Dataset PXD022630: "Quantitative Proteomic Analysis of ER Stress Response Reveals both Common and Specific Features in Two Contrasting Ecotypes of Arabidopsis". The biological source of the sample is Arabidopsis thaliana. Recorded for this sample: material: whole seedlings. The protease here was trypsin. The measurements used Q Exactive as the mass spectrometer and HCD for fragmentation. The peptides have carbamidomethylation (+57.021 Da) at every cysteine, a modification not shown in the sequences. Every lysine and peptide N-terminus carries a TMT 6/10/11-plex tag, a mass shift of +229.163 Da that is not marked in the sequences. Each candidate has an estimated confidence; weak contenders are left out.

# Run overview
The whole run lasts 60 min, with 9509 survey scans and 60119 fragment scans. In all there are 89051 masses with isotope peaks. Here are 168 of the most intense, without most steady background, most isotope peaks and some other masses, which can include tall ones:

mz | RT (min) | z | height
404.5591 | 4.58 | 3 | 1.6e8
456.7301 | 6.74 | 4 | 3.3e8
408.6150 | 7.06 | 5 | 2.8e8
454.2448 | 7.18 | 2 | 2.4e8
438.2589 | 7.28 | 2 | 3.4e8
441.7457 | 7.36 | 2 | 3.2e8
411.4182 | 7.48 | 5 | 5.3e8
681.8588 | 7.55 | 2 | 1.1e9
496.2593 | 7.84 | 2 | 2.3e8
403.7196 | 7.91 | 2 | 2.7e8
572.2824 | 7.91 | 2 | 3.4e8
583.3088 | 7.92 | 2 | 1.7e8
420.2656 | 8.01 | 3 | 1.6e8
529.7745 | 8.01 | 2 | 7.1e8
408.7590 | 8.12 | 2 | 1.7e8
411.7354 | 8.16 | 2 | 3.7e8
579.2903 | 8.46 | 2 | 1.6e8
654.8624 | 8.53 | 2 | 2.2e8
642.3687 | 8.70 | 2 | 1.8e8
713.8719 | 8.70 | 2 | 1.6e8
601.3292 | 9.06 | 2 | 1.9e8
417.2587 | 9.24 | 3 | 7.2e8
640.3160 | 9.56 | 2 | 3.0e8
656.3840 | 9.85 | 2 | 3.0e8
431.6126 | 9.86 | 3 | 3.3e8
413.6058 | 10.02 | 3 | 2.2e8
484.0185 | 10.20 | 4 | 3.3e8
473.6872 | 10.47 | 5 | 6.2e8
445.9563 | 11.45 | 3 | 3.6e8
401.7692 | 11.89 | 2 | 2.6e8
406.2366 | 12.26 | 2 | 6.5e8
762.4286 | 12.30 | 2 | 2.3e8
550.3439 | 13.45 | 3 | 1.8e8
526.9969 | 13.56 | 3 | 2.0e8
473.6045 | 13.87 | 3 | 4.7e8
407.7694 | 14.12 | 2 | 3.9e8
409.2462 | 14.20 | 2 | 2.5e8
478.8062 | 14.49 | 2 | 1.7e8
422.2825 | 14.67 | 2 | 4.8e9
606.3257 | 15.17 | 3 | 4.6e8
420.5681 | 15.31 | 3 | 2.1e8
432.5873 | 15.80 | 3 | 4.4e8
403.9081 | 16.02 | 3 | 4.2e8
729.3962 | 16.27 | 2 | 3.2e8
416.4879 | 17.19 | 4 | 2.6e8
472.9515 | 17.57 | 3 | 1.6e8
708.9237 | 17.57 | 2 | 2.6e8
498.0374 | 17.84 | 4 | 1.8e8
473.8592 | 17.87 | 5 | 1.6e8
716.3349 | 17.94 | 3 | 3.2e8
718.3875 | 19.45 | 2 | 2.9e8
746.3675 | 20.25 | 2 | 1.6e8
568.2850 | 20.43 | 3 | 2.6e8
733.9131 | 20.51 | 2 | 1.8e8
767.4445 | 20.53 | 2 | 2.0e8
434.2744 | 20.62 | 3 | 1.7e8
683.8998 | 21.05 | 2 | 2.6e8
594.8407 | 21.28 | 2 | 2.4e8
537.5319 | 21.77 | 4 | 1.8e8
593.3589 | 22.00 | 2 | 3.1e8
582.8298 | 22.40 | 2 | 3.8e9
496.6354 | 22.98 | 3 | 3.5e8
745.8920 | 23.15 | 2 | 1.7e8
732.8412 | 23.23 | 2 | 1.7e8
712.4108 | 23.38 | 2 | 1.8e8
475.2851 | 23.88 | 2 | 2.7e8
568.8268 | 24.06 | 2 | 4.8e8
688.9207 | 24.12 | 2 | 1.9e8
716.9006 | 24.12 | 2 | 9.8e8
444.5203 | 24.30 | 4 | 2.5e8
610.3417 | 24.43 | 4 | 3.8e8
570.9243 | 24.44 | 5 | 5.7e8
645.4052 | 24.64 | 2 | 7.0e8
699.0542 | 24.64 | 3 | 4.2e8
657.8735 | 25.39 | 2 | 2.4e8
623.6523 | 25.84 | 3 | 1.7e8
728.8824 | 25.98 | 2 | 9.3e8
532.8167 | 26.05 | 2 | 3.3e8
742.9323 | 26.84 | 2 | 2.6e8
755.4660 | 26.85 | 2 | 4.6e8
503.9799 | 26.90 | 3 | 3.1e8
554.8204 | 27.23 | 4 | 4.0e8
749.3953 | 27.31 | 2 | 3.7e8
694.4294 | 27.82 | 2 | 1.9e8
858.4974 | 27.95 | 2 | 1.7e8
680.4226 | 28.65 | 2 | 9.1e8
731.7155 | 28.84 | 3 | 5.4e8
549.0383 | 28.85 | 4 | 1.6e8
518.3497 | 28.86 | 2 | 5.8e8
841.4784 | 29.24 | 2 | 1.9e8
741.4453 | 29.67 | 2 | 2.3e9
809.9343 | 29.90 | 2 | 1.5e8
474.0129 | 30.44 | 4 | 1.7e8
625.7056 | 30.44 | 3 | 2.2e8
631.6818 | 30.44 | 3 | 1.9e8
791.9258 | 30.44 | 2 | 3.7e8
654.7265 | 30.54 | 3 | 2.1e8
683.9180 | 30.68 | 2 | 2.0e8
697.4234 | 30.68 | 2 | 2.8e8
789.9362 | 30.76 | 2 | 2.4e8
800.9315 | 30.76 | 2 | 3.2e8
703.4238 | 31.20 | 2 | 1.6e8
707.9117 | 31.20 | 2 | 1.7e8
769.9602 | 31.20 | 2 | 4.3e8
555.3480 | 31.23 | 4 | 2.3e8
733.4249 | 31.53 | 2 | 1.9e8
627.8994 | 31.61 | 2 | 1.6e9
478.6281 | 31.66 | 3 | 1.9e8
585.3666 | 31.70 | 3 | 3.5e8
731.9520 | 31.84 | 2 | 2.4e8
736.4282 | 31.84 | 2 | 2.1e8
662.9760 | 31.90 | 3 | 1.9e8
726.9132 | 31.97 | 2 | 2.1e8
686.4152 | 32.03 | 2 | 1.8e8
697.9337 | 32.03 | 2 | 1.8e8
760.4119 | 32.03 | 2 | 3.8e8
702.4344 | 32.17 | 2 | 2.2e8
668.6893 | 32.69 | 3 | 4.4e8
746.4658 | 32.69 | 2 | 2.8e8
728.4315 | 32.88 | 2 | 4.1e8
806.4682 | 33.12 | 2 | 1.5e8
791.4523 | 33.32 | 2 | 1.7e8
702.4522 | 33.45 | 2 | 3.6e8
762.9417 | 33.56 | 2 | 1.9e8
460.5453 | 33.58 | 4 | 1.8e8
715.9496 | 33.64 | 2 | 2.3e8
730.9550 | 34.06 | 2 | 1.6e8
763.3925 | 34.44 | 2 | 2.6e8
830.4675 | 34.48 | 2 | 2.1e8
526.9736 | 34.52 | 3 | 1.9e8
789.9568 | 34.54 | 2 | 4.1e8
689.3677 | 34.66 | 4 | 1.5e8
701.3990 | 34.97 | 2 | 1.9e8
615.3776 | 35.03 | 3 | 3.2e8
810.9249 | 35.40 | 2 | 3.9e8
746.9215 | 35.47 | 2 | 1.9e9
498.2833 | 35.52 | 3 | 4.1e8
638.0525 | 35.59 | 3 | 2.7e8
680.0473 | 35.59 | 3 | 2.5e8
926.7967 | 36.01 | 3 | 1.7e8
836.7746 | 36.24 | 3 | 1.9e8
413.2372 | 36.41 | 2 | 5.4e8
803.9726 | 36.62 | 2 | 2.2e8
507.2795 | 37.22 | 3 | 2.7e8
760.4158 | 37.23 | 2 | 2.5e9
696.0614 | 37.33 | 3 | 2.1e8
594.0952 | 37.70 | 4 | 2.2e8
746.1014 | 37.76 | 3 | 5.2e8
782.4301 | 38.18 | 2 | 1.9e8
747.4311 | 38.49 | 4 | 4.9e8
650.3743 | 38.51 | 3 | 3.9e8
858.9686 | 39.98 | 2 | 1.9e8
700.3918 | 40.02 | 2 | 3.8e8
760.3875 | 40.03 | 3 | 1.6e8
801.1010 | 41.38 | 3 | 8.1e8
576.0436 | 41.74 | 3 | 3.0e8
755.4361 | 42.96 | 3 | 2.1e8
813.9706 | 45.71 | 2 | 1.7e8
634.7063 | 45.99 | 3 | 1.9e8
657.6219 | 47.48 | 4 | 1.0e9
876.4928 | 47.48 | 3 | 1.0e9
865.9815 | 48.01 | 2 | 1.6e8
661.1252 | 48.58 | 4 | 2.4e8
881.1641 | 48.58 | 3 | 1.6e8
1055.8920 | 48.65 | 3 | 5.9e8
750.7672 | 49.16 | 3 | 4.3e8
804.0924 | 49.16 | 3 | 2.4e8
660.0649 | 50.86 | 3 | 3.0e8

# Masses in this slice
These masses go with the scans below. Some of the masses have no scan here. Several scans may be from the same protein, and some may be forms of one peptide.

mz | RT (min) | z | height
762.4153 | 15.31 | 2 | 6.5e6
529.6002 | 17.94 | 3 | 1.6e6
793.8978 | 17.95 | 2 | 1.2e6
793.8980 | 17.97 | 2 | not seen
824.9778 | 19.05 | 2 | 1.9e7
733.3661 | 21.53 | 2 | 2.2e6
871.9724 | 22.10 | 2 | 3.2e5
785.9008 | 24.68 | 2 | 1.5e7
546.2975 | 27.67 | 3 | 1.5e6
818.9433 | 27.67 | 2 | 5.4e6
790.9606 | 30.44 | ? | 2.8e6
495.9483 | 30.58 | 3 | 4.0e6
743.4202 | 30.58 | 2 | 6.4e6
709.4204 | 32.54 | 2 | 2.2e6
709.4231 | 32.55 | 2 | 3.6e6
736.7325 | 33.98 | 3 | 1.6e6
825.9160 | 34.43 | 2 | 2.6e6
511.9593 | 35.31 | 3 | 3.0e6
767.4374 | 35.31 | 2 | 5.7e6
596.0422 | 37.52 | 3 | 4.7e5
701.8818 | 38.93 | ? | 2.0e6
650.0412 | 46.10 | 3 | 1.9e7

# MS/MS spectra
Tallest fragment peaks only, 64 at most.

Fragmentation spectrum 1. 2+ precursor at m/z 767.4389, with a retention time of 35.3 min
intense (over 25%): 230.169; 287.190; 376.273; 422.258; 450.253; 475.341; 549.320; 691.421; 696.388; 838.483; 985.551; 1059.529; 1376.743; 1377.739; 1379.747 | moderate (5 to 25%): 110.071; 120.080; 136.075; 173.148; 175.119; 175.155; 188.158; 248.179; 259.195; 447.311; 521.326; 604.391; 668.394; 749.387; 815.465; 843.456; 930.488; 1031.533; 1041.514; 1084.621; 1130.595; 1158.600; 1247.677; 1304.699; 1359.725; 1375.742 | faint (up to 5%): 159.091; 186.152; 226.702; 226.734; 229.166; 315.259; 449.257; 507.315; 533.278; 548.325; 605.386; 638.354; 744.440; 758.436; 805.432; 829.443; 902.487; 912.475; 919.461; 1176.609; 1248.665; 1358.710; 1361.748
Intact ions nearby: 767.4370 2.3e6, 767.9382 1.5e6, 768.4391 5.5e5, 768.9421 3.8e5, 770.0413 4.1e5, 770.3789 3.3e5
Peak identities: y1 +K at 376.273 | y2 +V at 475.341 | y4 +SE at 691.421 | y5 +F at 838.483 | y6 +F at 985.551 | y7 +V at 1084.621 | y8 +Y at 1247.677 | b1 +G at 287.190 | b2 +Y at 450.253 | b3 +V at 549.320 | b4 +F at 696.388 | b5 +F at 843.456 | b6 +S at 930.488 | b7 +E at 1059.529 | b8 +V at 1158.600 | b6-H2O at 912.475 | b7-H2O at 1041.514 | a1 at 259.195 | a2 at 422.258 | a3 at 521.326 | a4 at 668.394 | a5 at 815.465 | a6 at 902.487 | a7 at 1031.533 | a8 at 1130.595 | parent-H2O++ at 758.436 | Imm-F at 120.080 | Imm-Y at 136.075 | tag ion at 230.169 | y8 isotope at 1248.665
Potential peptides:
1. GYVFFSEVK, probability 0.99

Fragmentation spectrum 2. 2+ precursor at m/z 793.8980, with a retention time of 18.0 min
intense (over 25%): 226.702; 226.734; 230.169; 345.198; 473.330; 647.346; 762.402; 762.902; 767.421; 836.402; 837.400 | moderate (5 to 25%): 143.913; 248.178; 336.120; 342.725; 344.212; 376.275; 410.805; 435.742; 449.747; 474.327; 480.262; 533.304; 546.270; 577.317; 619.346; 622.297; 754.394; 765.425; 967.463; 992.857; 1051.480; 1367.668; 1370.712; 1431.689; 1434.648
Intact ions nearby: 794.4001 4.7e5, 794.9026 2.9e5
Peak identities: y1 +K at 376.275 | y2 +P at 473.330 | b1 +D at 345.198 | b3 +YN at 622.297 | b5 +VD at 836.402 | a2 at 480.262 | tag ion at 230.169 | y2 isotope at 474.327
Potential peptides:
1. DYNVDMM[Oxidation]PK, probability 0.85
2. DYNVDM[Oxidation]MPK, probability 0.15

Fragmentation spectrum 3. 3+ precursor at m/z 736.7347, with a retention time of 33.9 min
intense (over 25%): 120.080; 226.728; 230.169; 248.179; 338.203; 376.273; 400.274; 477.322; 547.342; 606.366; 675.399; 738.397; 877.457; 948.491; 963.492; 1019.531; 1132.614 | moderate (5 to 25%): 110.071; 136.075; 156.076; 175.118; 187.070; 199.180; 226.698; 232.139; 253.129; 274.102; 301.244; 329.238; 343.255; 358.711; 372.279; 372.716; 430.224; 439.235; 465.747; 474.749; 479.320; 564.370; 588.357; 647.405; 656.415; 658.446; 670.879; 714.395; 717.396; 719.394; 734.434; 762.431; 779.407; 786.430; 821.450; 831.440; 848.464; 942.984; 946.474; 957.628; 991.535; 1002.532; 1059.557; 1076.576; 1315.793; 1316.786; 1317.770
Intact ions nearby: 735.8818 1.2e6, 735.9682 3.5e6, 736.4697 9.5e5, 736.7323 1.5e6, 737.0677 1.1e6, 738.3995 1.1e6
Peak identities: y1 +K at 376.273 | y2 +T at 477.322 | y3 +E at 606.366 | y5 +NQ at 848.464 | y6 +D at 963.492 | y7 +L at 1076.576 | b2 +GL at 400.274 | b3 +F at 547.342 | b4 +Q at 675.399 | b5 +S at 762.431 | b6 +D at 877.457 | b7 +A at 948.491 | b8 +A at 1019.531 | b9 +L at 1132.614 | y3-H2O at 588.357 | y4-NH3 at 717.396 | y4-H2O++ at 358.711 | y7-NH3 at 1059.557 | a2 at 372.279 | a4 at 647.405 | a5 at 734.434 | a8 at 991.535 | internal-DA at 187.070 | internal-SDA at 274.102 | Imm-F at 120.080 | tag ion at 230.169
Potential peptides:
1. GLFQSDAALLDNQETK, probability 0.99

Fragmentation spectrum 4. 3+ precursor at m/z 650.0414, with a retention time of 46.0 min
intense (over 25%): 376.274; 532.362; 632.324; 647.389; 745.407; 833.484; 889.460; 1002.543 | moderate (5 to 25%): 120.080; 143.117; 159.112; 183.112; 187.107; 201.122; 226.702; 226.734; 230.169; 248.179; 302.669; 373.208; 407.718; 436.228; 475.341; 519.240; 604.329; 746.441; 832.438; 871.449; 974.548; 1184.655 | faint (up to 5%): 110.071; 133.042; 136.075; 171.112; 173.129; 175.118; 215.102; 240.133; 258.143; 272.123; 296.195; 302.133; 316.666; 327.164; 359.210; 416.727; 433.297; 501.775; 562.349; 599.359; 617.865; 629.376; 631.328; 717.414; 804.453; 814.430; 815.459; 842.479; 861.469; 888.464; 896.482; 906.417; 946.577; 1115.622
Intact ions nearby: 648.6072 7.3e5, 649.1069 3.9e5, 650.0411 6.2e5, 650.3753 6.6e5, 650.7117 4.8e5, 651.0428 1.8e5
Peak identities: y1 +K at 376.274 | y2 +V at 475.341 | y3 +G at 532.362 | y4 +D at 647.389 | y6 +SV at 833.484 | y7 +L at 946.577 | b1 +E at 359.210 | b2 +C at 519.240 | b3 +I at 632.324 | b4 +L at 745.407 | b5 +S at 832.438 | b6 +G at 889.460 | b7 +L at 1002.543 | b8 +L at 1115.622 | y4-H2O at 629.376 | b5-H2O at 814.430 | b6-H2O at 871.449 | b9-H2O at 1184.655 | a3 at 604.329 | a4 at 717.414 | a5 at 804.453 | a6 at 861.469 | parent++ at 974.548 | internal-GL-CO at 143.117 | internal-SV-CO at 159.112 | internal-GL at 171.112 | internal-LS-CO at 173.129 | internal-LS-H2O at 183.112 | internal-SV at 187.107 | internal-LS at 201.122 | internal-VD at 215.102 | internal-LSG-H2O at 240.133 | internal-LSG at 258.143 | internal-VDG at 272.123 | internal-SVD at 302.133 | Imm-C(cam) at 133.042 | tag ion at 230.169
Potential peptides:
1. ECILSGLLSVDGVK, probability 0.99

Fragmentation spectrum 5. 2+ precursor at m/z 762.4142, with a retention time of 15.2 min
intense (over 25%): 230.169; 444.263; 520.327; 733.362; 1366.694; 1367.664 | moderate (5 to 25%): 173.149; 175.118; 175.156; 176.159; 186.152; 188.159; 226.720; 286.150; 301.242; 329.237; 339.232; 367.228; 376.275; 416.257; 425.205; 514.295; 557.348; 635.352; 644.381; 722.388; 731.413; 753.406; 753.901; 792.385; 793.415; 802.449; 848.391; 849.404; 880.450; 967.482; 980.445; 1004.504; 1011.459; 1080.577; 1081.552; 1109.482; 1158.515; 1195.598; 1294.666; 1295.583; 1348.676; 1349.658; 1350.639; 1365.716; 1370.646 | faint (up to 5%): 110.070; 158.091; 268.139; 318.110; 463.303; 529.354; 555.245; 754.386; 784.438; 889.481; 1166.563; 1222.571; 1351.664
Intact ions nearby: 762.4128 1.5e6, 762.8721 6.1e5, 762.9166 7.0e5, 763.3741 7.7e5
Peak identities: y1 +K at 376.275 | y2 +S at 463.303 | y3 +G at 520.327 | y4 +D at 635.352 | y5 +S at 722.388 | y6 +A at 793.415 | y7 +S at 880.450 | y8 +S at 967.482 | y9 +L at 1080.577 | y10 +D at 1195.598 | b1 +V at 329.237 | b2 +D at 444.263 | b3 +L at 557.348 | b4 +S at 644.381 | b5 +S at 731.413 | b6 +A at 802.449 | b7 +S at 889.481 | b8 +D at 1004.504 | b6-H2O at 784.438 | a1 at 301.242 | a3 at 529.354 | parent-H2O++ at 753.406 | parent-NH3++ at 753.901 | tag ion at 230.169
Potential peptides:
1. VDLSSASDGSK, probability 0.99

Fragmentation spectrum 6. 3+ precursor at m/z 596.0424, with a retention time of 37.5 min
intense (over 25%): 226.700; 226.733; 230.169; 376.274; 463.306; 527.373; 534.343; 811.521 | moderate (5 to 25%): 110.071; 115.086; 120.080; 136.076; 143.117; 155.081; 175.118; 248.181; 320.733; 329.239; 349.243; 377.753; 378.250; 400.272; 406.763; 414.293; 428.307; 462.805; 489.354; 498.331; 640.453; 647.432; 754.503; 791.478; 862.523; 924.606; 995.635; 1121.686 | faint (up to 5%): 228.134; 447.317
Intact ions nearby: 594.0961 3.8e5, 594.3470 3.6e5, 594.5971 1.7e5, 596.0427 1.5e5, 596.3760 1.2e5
Peak identities: y1 +K at 376.274 | y2 +S at 463.306 | y3 +A at 534.343 | y4 +L at 647.432 | y6 +GS at 791.478 | y7 +A at 862.523 | b1 +V at 329.239 | b2 +V at 428.307 | b3 +V at 527.373 | b4 +I at 640.453 | b6 +GG at 754.503 | b7 +G at 811.521 | b8 +I at 924.606 | b9 +A at 995.635 | b11-H2O at 1121.686 | internal-IGG at 228.134 | tag ion at 230.169
Potential peptides:
1. VVVIGGGIAGSLASK, probability 0.99

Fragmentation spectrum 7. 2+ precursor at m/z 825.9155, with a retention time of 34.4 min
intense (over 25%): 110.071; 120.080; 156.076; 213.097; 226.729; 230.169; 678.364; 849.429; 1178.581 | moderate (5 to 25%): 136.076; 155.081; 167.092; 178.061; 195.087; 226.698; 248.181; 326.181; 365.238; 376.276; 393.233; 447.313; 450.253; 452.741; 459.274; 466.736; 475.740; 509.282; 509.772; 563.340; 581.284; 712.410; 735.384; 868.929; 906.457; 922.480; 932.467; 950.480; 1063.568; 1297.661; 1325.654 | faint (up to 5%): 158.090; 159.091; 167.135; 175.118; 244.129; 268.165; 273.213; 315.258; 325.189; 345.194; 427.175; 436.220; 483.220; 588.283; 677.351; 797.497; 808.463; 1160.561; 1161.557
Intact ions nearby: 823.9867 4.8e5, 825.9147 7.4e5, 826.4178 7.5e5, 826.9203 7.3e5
Peak identities: y1 +H at 156.076 | y2 +G at 213.097 | y3 +I at 326.181 | y5 +DF at 588.283 | b1 +Y at 393.233 | b2 +G at 450.253 | b3 +L at 563.340 | b4 +D at 678.364 | b5 +G at 735.384 | b6 +N at 849.429 | b7 +T at 950.480 | b8 +I at 1063.568 | b9 +D at 1178.581 | b10 +F at 1325.654 | y2-H2O at 195.087 | b7-H2O at 932.467 | b9-H2O at 1160.561 | b9-NH3 at 1161.557 | a1 at 365.238 | a7 at 922.480 | a10 at 1297.661 | Imm-H at 110.071 | Imm-F at 120.080 | Imm-Y at 136.076 | tag ion at 230.169
Potential peptides:
1. YGLDGNTIDFIGH, probability 0.99

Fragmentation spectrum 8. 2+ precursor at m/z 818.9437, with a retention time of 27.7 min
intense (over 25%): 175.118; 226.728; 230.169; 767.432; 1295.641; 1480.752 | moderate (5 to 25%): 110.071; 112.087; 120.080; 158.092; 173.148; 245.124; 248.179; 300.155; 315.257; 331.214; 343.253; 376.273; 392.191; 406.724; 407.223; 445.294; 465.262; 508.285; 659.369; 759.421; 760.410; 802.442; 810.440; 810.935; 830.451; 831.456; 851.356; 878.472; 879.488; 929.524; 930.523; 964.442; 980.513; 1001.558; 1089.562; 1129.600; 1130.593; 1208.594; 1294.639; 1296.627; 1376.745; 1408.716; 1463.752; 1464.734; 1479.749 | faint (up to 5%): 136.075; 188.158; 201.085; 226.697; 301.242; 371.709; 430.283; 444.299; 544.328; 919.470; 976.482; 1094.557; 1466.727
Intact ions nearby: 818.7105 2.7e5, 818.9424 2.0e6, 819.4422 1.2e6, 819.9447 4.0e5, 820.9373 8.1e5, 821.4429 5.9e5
Peak identities: y1 +R at 175.118 | y4 +VFS at 508.285 | y8 at 878.472 | y12 at 1294.639 | b1 +I at 343.253 | b2 +S at 430.283 | b3 +N at 544.328 | b5 +NT at 759.421 | b6 +A at 830.451 | b7 +V at 929.524 | b9 +AE at 1129.600 | y1-NH3 at 158.092 | y2-NH3 at 245.124 | y3-NH3 at 392.191 | a1 at 315.257 | parent-NH3++ at 810.440 | internal-VAE at 300.155 | Imm-R-NH3 at 112.087 | Imm-F at 120.080 | tag ion at 230.169 | parent-NH3++ isotope at 810.935 | b7 isotope at 930.523
Potential peptides:
1. ISNNTAVAEVFSR, probability 0.99

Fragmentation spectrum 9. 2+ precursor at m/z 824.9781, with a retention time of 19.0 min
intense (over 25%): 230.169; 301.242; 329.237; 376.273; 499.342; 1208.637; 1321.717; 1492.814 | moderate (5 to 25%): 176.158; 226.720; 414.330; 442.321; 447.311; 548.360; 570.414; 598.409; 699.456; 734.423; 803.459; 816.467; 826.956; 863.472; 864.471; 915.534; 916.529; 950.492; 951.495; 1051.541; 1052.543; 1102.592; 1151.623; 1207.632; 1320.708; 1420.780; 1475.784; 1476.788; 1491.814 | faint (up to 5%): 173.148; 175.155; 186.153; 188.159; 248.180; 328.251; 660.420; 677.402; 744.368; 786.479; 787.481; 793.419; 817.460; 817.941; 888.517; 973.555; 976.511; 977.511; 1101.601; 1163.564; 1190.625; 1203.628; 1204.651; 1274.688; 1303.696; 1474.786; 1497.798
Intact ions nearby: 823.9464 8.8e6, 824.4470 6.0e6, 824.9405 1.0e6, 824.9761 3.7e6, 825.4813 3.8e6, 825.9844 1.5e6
Peak identities: y1 +K at 376.273 | y2 +A at 447.311 | y3 +T at 548.360 | y4 +E at 677.402 | y5 +G at 734.423 | y6 +E at 863.472 | y7 +S at 950.492 | y8 +T at 1051.541 | y10 +GV at 1207.632 | y11 +I at 1320.708 | b1 +V at 329.237 | b2 +I at 442.321 | b3 +G at 499.342 | b4 +V at 598.409 | b5 +T at 699.456 | b6 +S at 786.479 | b7 +E at 915.534 | b9 +GE at 1101.601 | y11-NH3 at 1303.696 | a1 at 301.242 | a2 at 414.330 | a4 at 570.414 | parent-NH3++ at 816.467 | tag ion at 230.169 | b7 isotope at 916.529
Potential peptides:
1. VIGVTSEGETAK, probability 0.99

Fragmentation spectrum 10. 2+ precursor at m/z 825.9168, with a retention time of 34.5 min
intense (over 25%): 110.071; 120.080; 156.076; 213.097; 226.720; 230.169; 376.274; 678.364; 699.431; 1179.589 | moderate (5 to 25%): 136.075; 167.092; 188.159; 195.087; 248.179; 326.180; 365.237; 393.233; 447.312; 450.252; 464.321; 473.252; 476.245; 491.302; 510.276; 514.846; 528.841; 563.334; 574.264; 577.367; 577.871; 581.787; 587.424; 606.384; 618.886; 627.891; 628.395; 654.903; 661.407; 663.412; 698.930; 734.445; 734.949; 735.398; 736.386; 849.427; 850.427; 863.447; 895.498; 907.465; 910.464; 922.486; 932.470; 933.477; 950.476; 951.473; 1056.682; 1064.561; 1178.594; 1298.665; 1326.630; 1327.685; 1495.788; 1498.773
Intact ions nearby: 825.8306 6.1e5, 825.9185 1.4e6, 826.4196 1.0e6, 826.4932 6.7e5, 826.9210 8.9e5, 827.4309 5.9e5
Same precursor as scan 7 and at about the same time. Recurring here: that scan's b4, b5, b6, b7, b9, y1, y2 and y3.
Peak identities: y1 +H at 156.076 | y2 +G at 213.097 | y3 +I at 326.180 | y4 +F at 473.252 | b1 +Y at 393.233 | b2 +G at 450.252 | b3 +L at 563.334 | b4 +D at 678.364 | b5 +G at 735.398 | b6 +N at 849.427 | b7 +T at 950.476 | b9 +ID at 1178.594 | y2-H2O at 195.087 | b7-H2O at 932.470 | a1 at 365.237 | a7 at 922.486 | Imm-H at 110.071 | Imm-F at 120.080 | Imm-Y at 136.075 | tag ion at 230.169 | b6 isotope at 850.427 | b7-H2O isotope at 933.477 | b7 isotope at 951.473
Potential peptides:
1. YGLDGNTIDFIGH, probability 0.99

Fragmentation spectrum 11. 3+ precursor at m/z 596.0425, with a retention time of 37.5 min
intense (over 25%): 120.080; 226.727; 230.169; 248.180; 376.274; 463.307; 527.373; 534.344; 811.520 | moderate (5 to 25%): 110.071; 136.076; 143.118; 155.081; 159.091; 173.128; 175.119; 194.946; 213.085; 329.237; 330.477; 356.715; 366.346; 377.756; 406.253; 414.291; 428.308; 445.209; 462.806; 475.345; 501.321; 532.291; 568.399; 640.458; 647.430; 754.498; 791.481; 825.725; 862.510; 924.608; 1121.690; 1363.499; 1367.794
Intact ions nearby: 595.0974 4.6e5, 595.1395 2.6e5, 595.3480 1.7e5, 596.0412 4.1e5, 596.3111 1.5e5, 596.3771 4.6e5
The same precursor as scan 6 and at about the same time. Recurring here: that scan's b7, b8, y1, y2, y3, y4, y6 and y7.
Peak identities: y1 +K at 376.274 | y2 +S at 463.307 | y3 +A at 534.344 | y4 +L at 647.430 | y6 +GS at 791.481 | y7 +A at 862.510 | b1 +V at 329.237 | b2 +V at 428.308 | b3 +V at 527.373 | b4 +I at 640.458 | b6 +GG at 754.498 | b7 +G at 811.520 | b8 +I at 924.608 | b11-H2O at 1121.690 | tag ion at 230.169
Potential peptides:
1. VVVIGGGIAGSLASK, probability 0.99

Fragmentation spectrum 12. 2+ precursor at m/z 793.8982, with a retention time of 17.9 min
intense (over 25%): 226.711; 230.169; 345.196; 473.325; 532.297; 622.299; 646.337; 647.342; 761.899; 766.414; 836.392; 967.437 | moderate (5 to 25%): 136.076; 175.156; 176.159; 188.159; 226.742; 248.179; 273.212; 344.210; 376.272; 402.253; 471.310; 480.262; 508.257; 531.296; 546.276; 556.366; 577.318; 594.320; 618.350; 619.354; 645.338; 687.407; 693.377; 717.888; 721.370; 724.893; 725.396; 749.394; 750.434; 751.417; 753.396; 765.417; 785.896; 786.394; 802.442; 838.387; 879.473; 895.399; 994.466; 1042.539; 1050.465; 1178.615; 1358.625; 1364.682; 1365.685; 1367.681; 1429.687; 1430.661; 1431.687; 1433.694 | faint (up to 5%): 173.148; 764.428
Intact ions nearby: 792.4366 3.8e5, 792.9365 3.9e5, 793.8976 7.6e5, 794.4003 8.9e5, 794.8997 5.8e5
The same precursor as scan 2 and at about the same time. The peaks in common include scan 2's b1, b3, b5, y1 and y2.
Peak identities: y1 +K at 376.272 | y2 +P at 473.325 | b1 +D at 345.196 | b2 +Y at 508.257 | b3 +N at 622.299 | b4 +V at 721.370 | b5 +D at 836.392 | b6 +M at 967.437 | y3-CH4SO at 556.366 | y4-CH4SO at 687.407 | y8-CH4SO at 1178.615 | b7-CH4SO at 1050.465 | a2 at 480.262 | a4 at 693.377 | parent-CH4SO++ at 761.899 | Imm-Y at 136.076 | tag ion at 230.169
Potential peptides:
1. DYNVDMM[Oxidation]PK, probability 0.95

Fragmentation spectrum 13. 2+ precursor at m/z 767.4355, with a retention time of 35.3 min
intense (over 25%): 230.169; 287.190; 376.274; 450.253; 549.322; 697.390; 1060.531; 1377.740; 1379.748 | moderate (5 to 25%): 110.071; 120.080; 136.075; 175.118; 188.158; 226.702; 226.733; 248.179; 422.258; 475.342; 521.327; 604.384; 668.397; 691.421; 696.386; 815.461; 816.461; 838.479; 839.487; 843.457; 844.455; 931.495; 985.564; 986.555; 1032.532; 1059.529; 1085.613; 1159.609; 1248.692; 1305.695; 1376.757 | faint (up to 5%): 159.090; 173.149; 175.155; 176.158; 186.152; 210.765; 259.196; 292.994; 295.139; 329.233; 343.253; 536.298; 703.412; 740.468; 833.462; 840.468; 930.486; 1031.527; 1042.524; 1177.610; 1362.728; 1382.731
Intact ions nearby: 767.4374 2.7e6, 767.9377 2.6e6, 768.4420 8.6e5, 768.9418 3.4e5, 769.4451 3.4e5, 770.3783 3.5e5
The same precursor as scan 1 and at about the same time. Shared peaks include scan 1's b4, b5, b6, b7, y1, y2, y4 and y5.
Peak identities: y1 +K at 376.274 | y2 +V at 475.342 | y3 +E at 604.384 | y4 +S at 691.421 | y5 +F at 838.479 | b1 +G at 287.190 | b2 +Y at 450.253 | b3 +V at 549.322 | b4 +F at 696.386 | b5 +F at 843.457 | b6 +S at 930.486 | b7 +E at 1059.529 | a1 at 259.196 | a2 at 422.258 | a3 at 521.327 | a4 at 668.397 | a5 at 815.461 | a7 at 1031.527 | internal-FF at 295.139 | Imm-F at 120.080 | Imm-Y at 136.075 | tag ion at 230.169
Potential peptides:
1. GYVFFSEVK, probability 0.99

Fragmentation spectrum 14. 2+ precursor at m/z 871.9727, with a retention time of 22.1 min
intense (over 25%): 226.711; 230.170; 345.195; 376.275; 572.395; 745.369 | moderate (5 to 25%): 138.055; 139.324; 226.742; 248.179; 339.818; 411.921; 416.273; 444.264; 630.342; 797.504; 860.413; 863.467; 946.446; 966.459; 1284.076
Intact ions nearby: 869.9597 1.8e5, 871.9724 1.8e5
Peak identities: y1 +K at 376.275 | y3 +PV at 572.395 | y5 +PQ at 797.504 | b1 +D at 345.195 | b2 +V at 444.264 | b3 +W at 630.342 | b4 +D at 745.369 | b6 +NS at 946.446 | a2 at 416.273 | parent-NH3++ at 863.467 | tag ion at 230.170
Potential peptides:
1. DVWDNSPQPVK, probability 0.99

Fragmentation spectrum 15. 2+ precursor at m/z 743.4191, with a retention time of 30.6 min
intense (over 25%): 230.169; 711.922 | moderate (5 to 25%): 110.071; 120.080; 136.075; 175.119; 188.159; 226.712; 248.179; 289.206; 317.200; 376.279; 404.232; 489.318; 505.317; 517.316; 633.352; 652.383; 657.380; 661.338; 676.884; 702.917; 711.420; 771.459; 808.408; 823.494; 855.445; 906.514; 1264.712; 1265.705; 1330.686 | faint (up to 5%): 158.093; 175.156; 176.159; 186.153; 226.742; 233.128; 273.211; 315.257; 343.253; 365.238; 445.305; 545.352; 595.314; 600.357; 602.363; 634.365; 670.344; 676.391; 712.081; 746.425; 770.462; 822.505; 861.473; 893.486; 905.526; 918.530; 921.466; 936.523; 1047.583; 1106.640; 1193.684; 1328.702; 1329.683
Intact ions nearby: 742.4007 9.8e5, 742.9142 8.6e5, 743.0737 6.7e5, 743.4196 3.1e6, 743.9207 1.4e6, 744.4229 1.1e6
Peak identities: y1 +K at 376.279 | y2 +E at 505.317 | y3 +F at 652.383 | b1 +S at 317.200 | b2 +S at 404.232 | b3 +L at 517.316 | y3-H2O at 634.365 | y6-CH4SO at 905.526 | b4-CH4SO at 600.357 | b5-CH4SO at 657.380 | b6-CH4SO at 770.462 | a1 at 289.206 | a3 at 489.318 | parent-CH4SO++ at 711.420 | Imm-F at 120.080 | tag ion at 230.169
Potential peptides:
1. SSLM[Oxidation]GIFEK, probability 0.99

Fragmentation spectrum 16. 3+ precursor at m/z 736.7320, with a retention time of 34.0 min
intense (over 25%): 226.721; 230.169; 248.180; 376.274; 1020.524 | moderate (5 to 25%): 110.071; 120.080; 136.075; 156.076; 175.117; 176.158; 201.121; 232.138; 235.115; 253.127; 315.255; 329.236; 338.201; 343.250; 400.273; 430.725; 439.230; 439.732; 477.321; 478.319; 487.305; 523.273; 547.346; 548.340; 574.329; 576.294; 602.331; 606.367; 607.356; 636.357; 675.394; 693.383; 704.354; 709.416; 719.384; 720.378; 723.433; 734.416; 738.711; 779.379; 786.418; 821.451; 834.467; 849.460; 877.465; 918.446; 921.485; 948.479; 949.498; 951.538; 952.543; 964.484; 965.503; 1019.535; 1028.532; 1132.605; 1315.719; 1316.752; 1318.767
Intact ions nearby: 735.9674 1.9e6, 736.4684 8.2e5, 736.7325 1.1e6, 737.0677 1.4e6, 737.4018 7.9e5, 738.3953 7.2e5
Same precursor as scan 3 and at about the same time. The peaks in common include that scan's b4, b6, b7, b8, b9, y1, y2 and y3.
Peak identities: y1 +K at 376.274 | y2 +T at 477.321 | y3 +E at 606.367 | y4 +Q at 734.416 | b2 +GL at 400.273 | b3 +F at 547.346 | b4 +Q at 675.394 | b6 +SD at 877.465 | b7 +A at 948.479 | b8 +A at 1019.535 | b9 +L at 1132.605 | y2-H2O++ at 230.169 | a6 at 849.460 | Imm-F at 120.080 | y2 isotope at 478.319 | b3 isotope at 548.340 | b8 isotope at 1020.524
Potential peptides:
1. GLFQSDAALLDNQETK, probability 0.99

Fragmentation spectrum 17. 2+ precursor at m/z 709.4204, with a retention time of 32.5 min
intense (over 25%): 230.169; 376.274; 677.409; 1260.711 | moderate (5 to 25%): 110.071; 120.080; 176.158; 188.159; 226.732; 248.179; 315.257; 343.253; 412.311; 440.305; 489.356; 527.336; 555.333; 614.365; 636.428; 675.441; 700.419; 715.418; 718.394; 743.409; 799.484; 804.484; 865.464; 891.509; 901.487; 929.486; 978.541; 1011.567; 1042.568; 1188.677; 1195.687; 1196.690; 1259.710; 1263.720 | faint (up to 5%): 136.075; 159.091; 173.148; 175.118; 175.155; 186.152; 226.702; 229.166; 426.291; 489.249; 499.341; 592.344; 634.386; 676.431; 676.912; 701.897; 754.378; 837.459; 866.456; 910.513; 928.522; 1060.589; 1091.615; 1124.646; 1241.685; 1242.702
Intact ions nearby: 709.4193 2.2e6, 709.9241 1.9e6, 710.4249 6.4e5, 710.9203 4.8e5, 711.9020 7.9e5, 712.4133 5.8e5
Peak identities: y1 +K at 376.274 | y2 +L at 489.356 | y3 +W at 675.441 | y4 +E at 804.484 | y5 +S at 891.509 | y6 +S at 978.541 | y7 +L at 1091.615 | b2 +PL at 440.305 | b3 +S at 527.336 | b4 +S at 614.365 | b5 +E at 743.409 | b6 +W at 929.486 | b7 +L at 1042.568 | a2 at 412.311 | a3 at 499.341 | a5 at 715.418 | a6 at 901.487 | parent-H2O++ at 700.419 | Imm-W at 159.091 | tag ion at 230.169
Potential peptides:
1. PLSSEWLK, probability 0.99

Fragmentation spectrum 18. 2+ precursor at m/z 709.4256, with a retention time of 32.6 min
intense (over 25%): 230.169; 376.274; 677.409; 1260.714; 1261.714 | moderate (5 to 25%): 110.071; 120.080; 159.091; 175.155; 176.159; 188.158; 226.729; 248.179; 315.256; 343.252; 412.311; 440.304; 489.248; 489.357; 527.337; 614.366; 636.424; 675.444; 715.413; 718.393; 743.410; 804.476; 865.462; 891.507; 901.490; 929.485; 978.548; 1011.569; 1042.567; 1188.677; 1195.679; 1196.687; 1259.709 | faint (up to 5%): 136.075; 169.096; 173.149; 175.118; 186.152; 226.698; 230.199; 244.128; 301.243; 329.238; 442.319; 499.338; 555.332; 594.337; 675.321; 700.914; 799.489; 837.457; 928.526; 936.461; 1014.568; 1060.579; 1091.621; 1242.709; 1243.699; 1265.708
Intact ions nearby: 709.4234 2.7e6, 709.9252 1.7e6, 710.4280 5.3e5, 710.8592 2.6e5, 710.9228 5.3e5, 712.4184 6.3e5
The same precursor as scan 17 and at about the same time. Recurring here: that scan's b6, b7, y1, y2, y4, y5, y6 and y7.
Peak identities: y1 +K at 376.274 | y2 +L at 489.357 | y4 +EW at 804.476 | y5 +S at 891.507 | y6 +S at 978.548 | y7 +L at 1091.621 | b2 +PL at 440.304 | b3 +S at 527.337 | b4 +S at 614.366 | b5 +E at 743.410 | b6 +W at 929.485 | b7 +L at 1042.567 | a2 at 412.311 | a3 at 499.338 | a5 at 715.413 | a6 at 901.490 | a7 at 1014.568 | parent-NH3++ at 700.914 | Imm-W at 159.091 | tag ion at 230.169
Potential peptides:
1. PLSSEWLK, probability 0.99

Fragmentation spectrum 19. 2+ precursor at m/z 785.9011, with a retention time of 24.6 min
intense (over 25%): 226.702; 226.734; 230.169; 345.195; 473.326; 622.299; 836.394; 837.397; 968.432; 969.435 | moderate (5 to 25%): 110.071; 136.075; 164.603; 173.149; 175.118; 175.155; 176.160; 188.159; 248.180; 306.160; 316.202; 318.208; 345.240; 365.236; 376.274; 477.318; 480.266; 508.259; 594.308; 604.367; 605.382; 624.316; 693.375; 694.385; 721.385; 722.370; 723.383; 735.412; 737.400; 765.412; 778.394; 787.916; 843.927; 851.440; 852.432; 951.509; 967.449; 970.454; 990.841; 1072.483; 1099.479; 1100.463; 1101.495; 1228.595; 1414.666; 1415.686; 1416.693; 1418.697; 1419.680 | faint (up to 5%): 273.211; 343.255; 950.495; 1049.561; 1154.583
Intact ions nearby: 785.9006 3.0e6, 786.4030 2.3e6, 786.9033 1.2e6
Relative to scan 2, this peptide measures about 15.99 Da lighter. The peaks in common include that scan's b1, b3, b5, y1 and y2.
Peak identities: y1 +K at 376.274 | y2 +P at 473.326 | y3 +M at 604.367 | y4 +M at 735.412 | b1 +D at 345.195 | b2 +Y at 508.259 | b3 +N at 622.299 | b5 +VD at 836.394 | a2 at 480.266 | a3 at 594.308 | Imm-Y at 136.075 | tag ion at 230.169
Potential peptides:
1. DYNVDMMPK, probability 0.99

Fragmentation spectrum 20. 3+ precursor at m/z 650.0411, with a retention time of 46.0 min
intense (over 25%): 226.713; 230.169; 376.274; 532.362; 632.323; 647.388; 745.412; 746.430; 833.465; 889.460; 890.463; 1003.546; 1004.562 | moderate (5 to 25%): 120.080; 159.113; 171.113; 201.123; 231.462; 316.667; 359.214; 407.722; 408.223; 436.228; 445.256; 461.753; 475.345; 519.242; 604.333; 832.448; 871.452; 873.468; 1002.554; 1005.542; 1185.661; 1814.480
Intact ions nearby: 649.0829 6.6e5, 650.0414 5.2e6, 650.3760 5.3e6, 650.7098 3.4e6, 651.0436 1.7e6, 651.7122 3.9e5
The same precursor as scan 4 and at about the same time. Shared peaks include that scan's b4, b5, b6, b7, y1, y2, y3 and y4.
Peak identities: y1 +K at 376.274 | y2 +V at 475.345 | y3 +G at 532.362 | y4 +D at 647.388 | b1 +E at 359.214 | b2 +C at 519.242 | b3 +I at 632.323 | b4 +L at 745.412 | b5 +S at 832.448 | b6 +G at 889.460 | b7 +L at 1002.554 | b6-H2O at 871.452 | a3 at 604.333 | internal-GL at 171.113 | internal-LS at 201.123 | tag ion at 230.169
Potential peptides:
1. ECILSGLLSVDGVK, probability 0.99

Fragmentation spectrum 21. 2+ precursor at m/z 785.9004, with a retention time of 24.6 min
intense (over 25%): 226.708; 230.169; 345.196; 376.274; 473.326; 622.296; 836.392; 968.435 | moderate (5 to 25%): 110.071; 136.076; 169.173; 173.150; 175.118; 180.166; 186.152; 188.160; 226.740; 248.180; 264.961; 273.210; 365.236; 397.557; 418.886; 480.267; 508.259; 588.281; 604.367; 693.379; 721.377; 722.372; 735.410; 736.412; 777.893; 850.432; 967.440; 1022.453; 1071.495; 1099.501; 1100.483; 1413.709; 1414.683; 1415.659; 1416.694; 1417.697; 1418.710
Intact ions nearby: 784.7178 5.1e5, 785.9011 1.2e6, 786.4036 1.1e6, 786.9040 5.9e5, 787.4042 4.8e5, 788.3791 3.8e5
The same precursor as scan 19 and at about the same time. Recurring here: that scan's b1, b2, b3, b5, y1, y2, y3 and y4.
Peak identities: y1 +K at 376.274 | y2 +P at 473.326 | y3 +M at 604.367 | y4 +M at 735.410 | y5 +D at 850.432 | b1 +D at 345.196 | b2 +Y at 508.259 | b3 +N at 622.296 | b4 +V at 721.377 | b5 +D at 836.392 | b6 +M at 967.440 | a2 at 480.267 | a4 at 693.379 | Imm-Y at 136.076 | tag ion at 230.169
Potential peptides:
1. DYNVDMMPK, probability 0.99

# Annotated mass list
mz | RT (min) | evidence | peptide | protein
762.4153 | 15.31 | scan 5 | VDLSSASDGSK | hypothetical protein (A0A7G2EQ42)
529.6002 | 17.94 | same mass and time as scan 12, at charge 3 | DYNVDMM[Oxidation]PK | GDI2 (or a close relative)
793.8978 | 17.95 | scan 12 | DYNVDMM[Oxidation]PK | GDI2 (or a close relative)
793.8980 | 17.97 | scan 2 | DYNVDMM[Oxidation]PK (site uncertain) | GDI2 (or a close relative)
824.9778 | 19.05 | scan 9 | VIGVTSEGETAK | GDI2
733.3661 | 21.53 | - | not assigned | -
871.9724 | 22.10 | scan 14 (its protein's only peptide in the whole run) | DVWDNSPQPVK | Emb1273 (A0A178W402) (rests on one peptide)
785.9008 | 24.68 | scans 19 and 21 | DYNVDMMPK | GDI2 (or a close relative)
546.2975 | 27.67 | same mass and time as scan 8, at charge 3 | ISNNTAVAEVFSR | TUBA5 (or a close relative)
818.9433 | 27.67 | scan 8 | ISNNTAVAEVFSR | TUBA5 (or a close relative)
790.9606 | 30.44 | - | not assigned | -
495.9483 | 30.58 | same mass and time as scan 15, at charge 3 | SSLM[Oxidation]GIFEK | GDI2
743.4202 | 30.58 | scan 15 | SSLM[Oxidation]GIFEK | GDI2
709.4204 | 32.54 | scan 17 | PLSSEWLK | hypothetical protein (A0A7G2EQ42)
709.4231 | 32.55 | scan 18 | PLSSEWLK | hypothetical protein (A0A7G2EQ42)
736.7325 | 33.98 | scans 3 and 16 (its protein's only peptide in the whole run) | GLFQSDAALLDNQETK | PER56 (rests on one peptide)
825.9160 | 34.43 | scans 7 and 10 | YGLDGNTIDFIGH | GDI2
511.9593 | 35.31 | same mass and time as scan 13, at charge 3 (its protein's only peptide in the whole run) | GYVFFSEVK | GUN4 (rests on one peptide)
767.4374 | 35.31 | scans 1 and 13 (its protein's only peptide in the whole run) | GYVFFSEVK | GUN4 (rests on one peptide)
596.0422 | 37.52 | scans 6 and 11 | VVVIGGGIAGSLASK | hypothetical protein (A0A7G2EQ42)
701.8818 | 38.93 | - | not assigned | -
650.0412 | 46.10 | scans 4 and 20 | ECILSGLLSVDGVK | GDI2

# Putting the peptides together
- Scans 2, 4, 7, 9, 10, 12, 15, 19, 20 and 21: 5 peptides of Guanosine nucleotide diphosphate dissociation inhibitor 2 (GDI2, O24653). These scans cover residues 16-29, 70-78, 128-136, 174-186 and 266-277 of its 444 residues. 1 of the peptides could also come from a close relative.
- Scans 5, 6, 11, 17 and 18: 3 peptides of hypothetical protein (AT9943_LOCUS12701, A0A7G2EQ42). These scans cover residues 14-28, 200-210 and 232-239 of its 372 residues.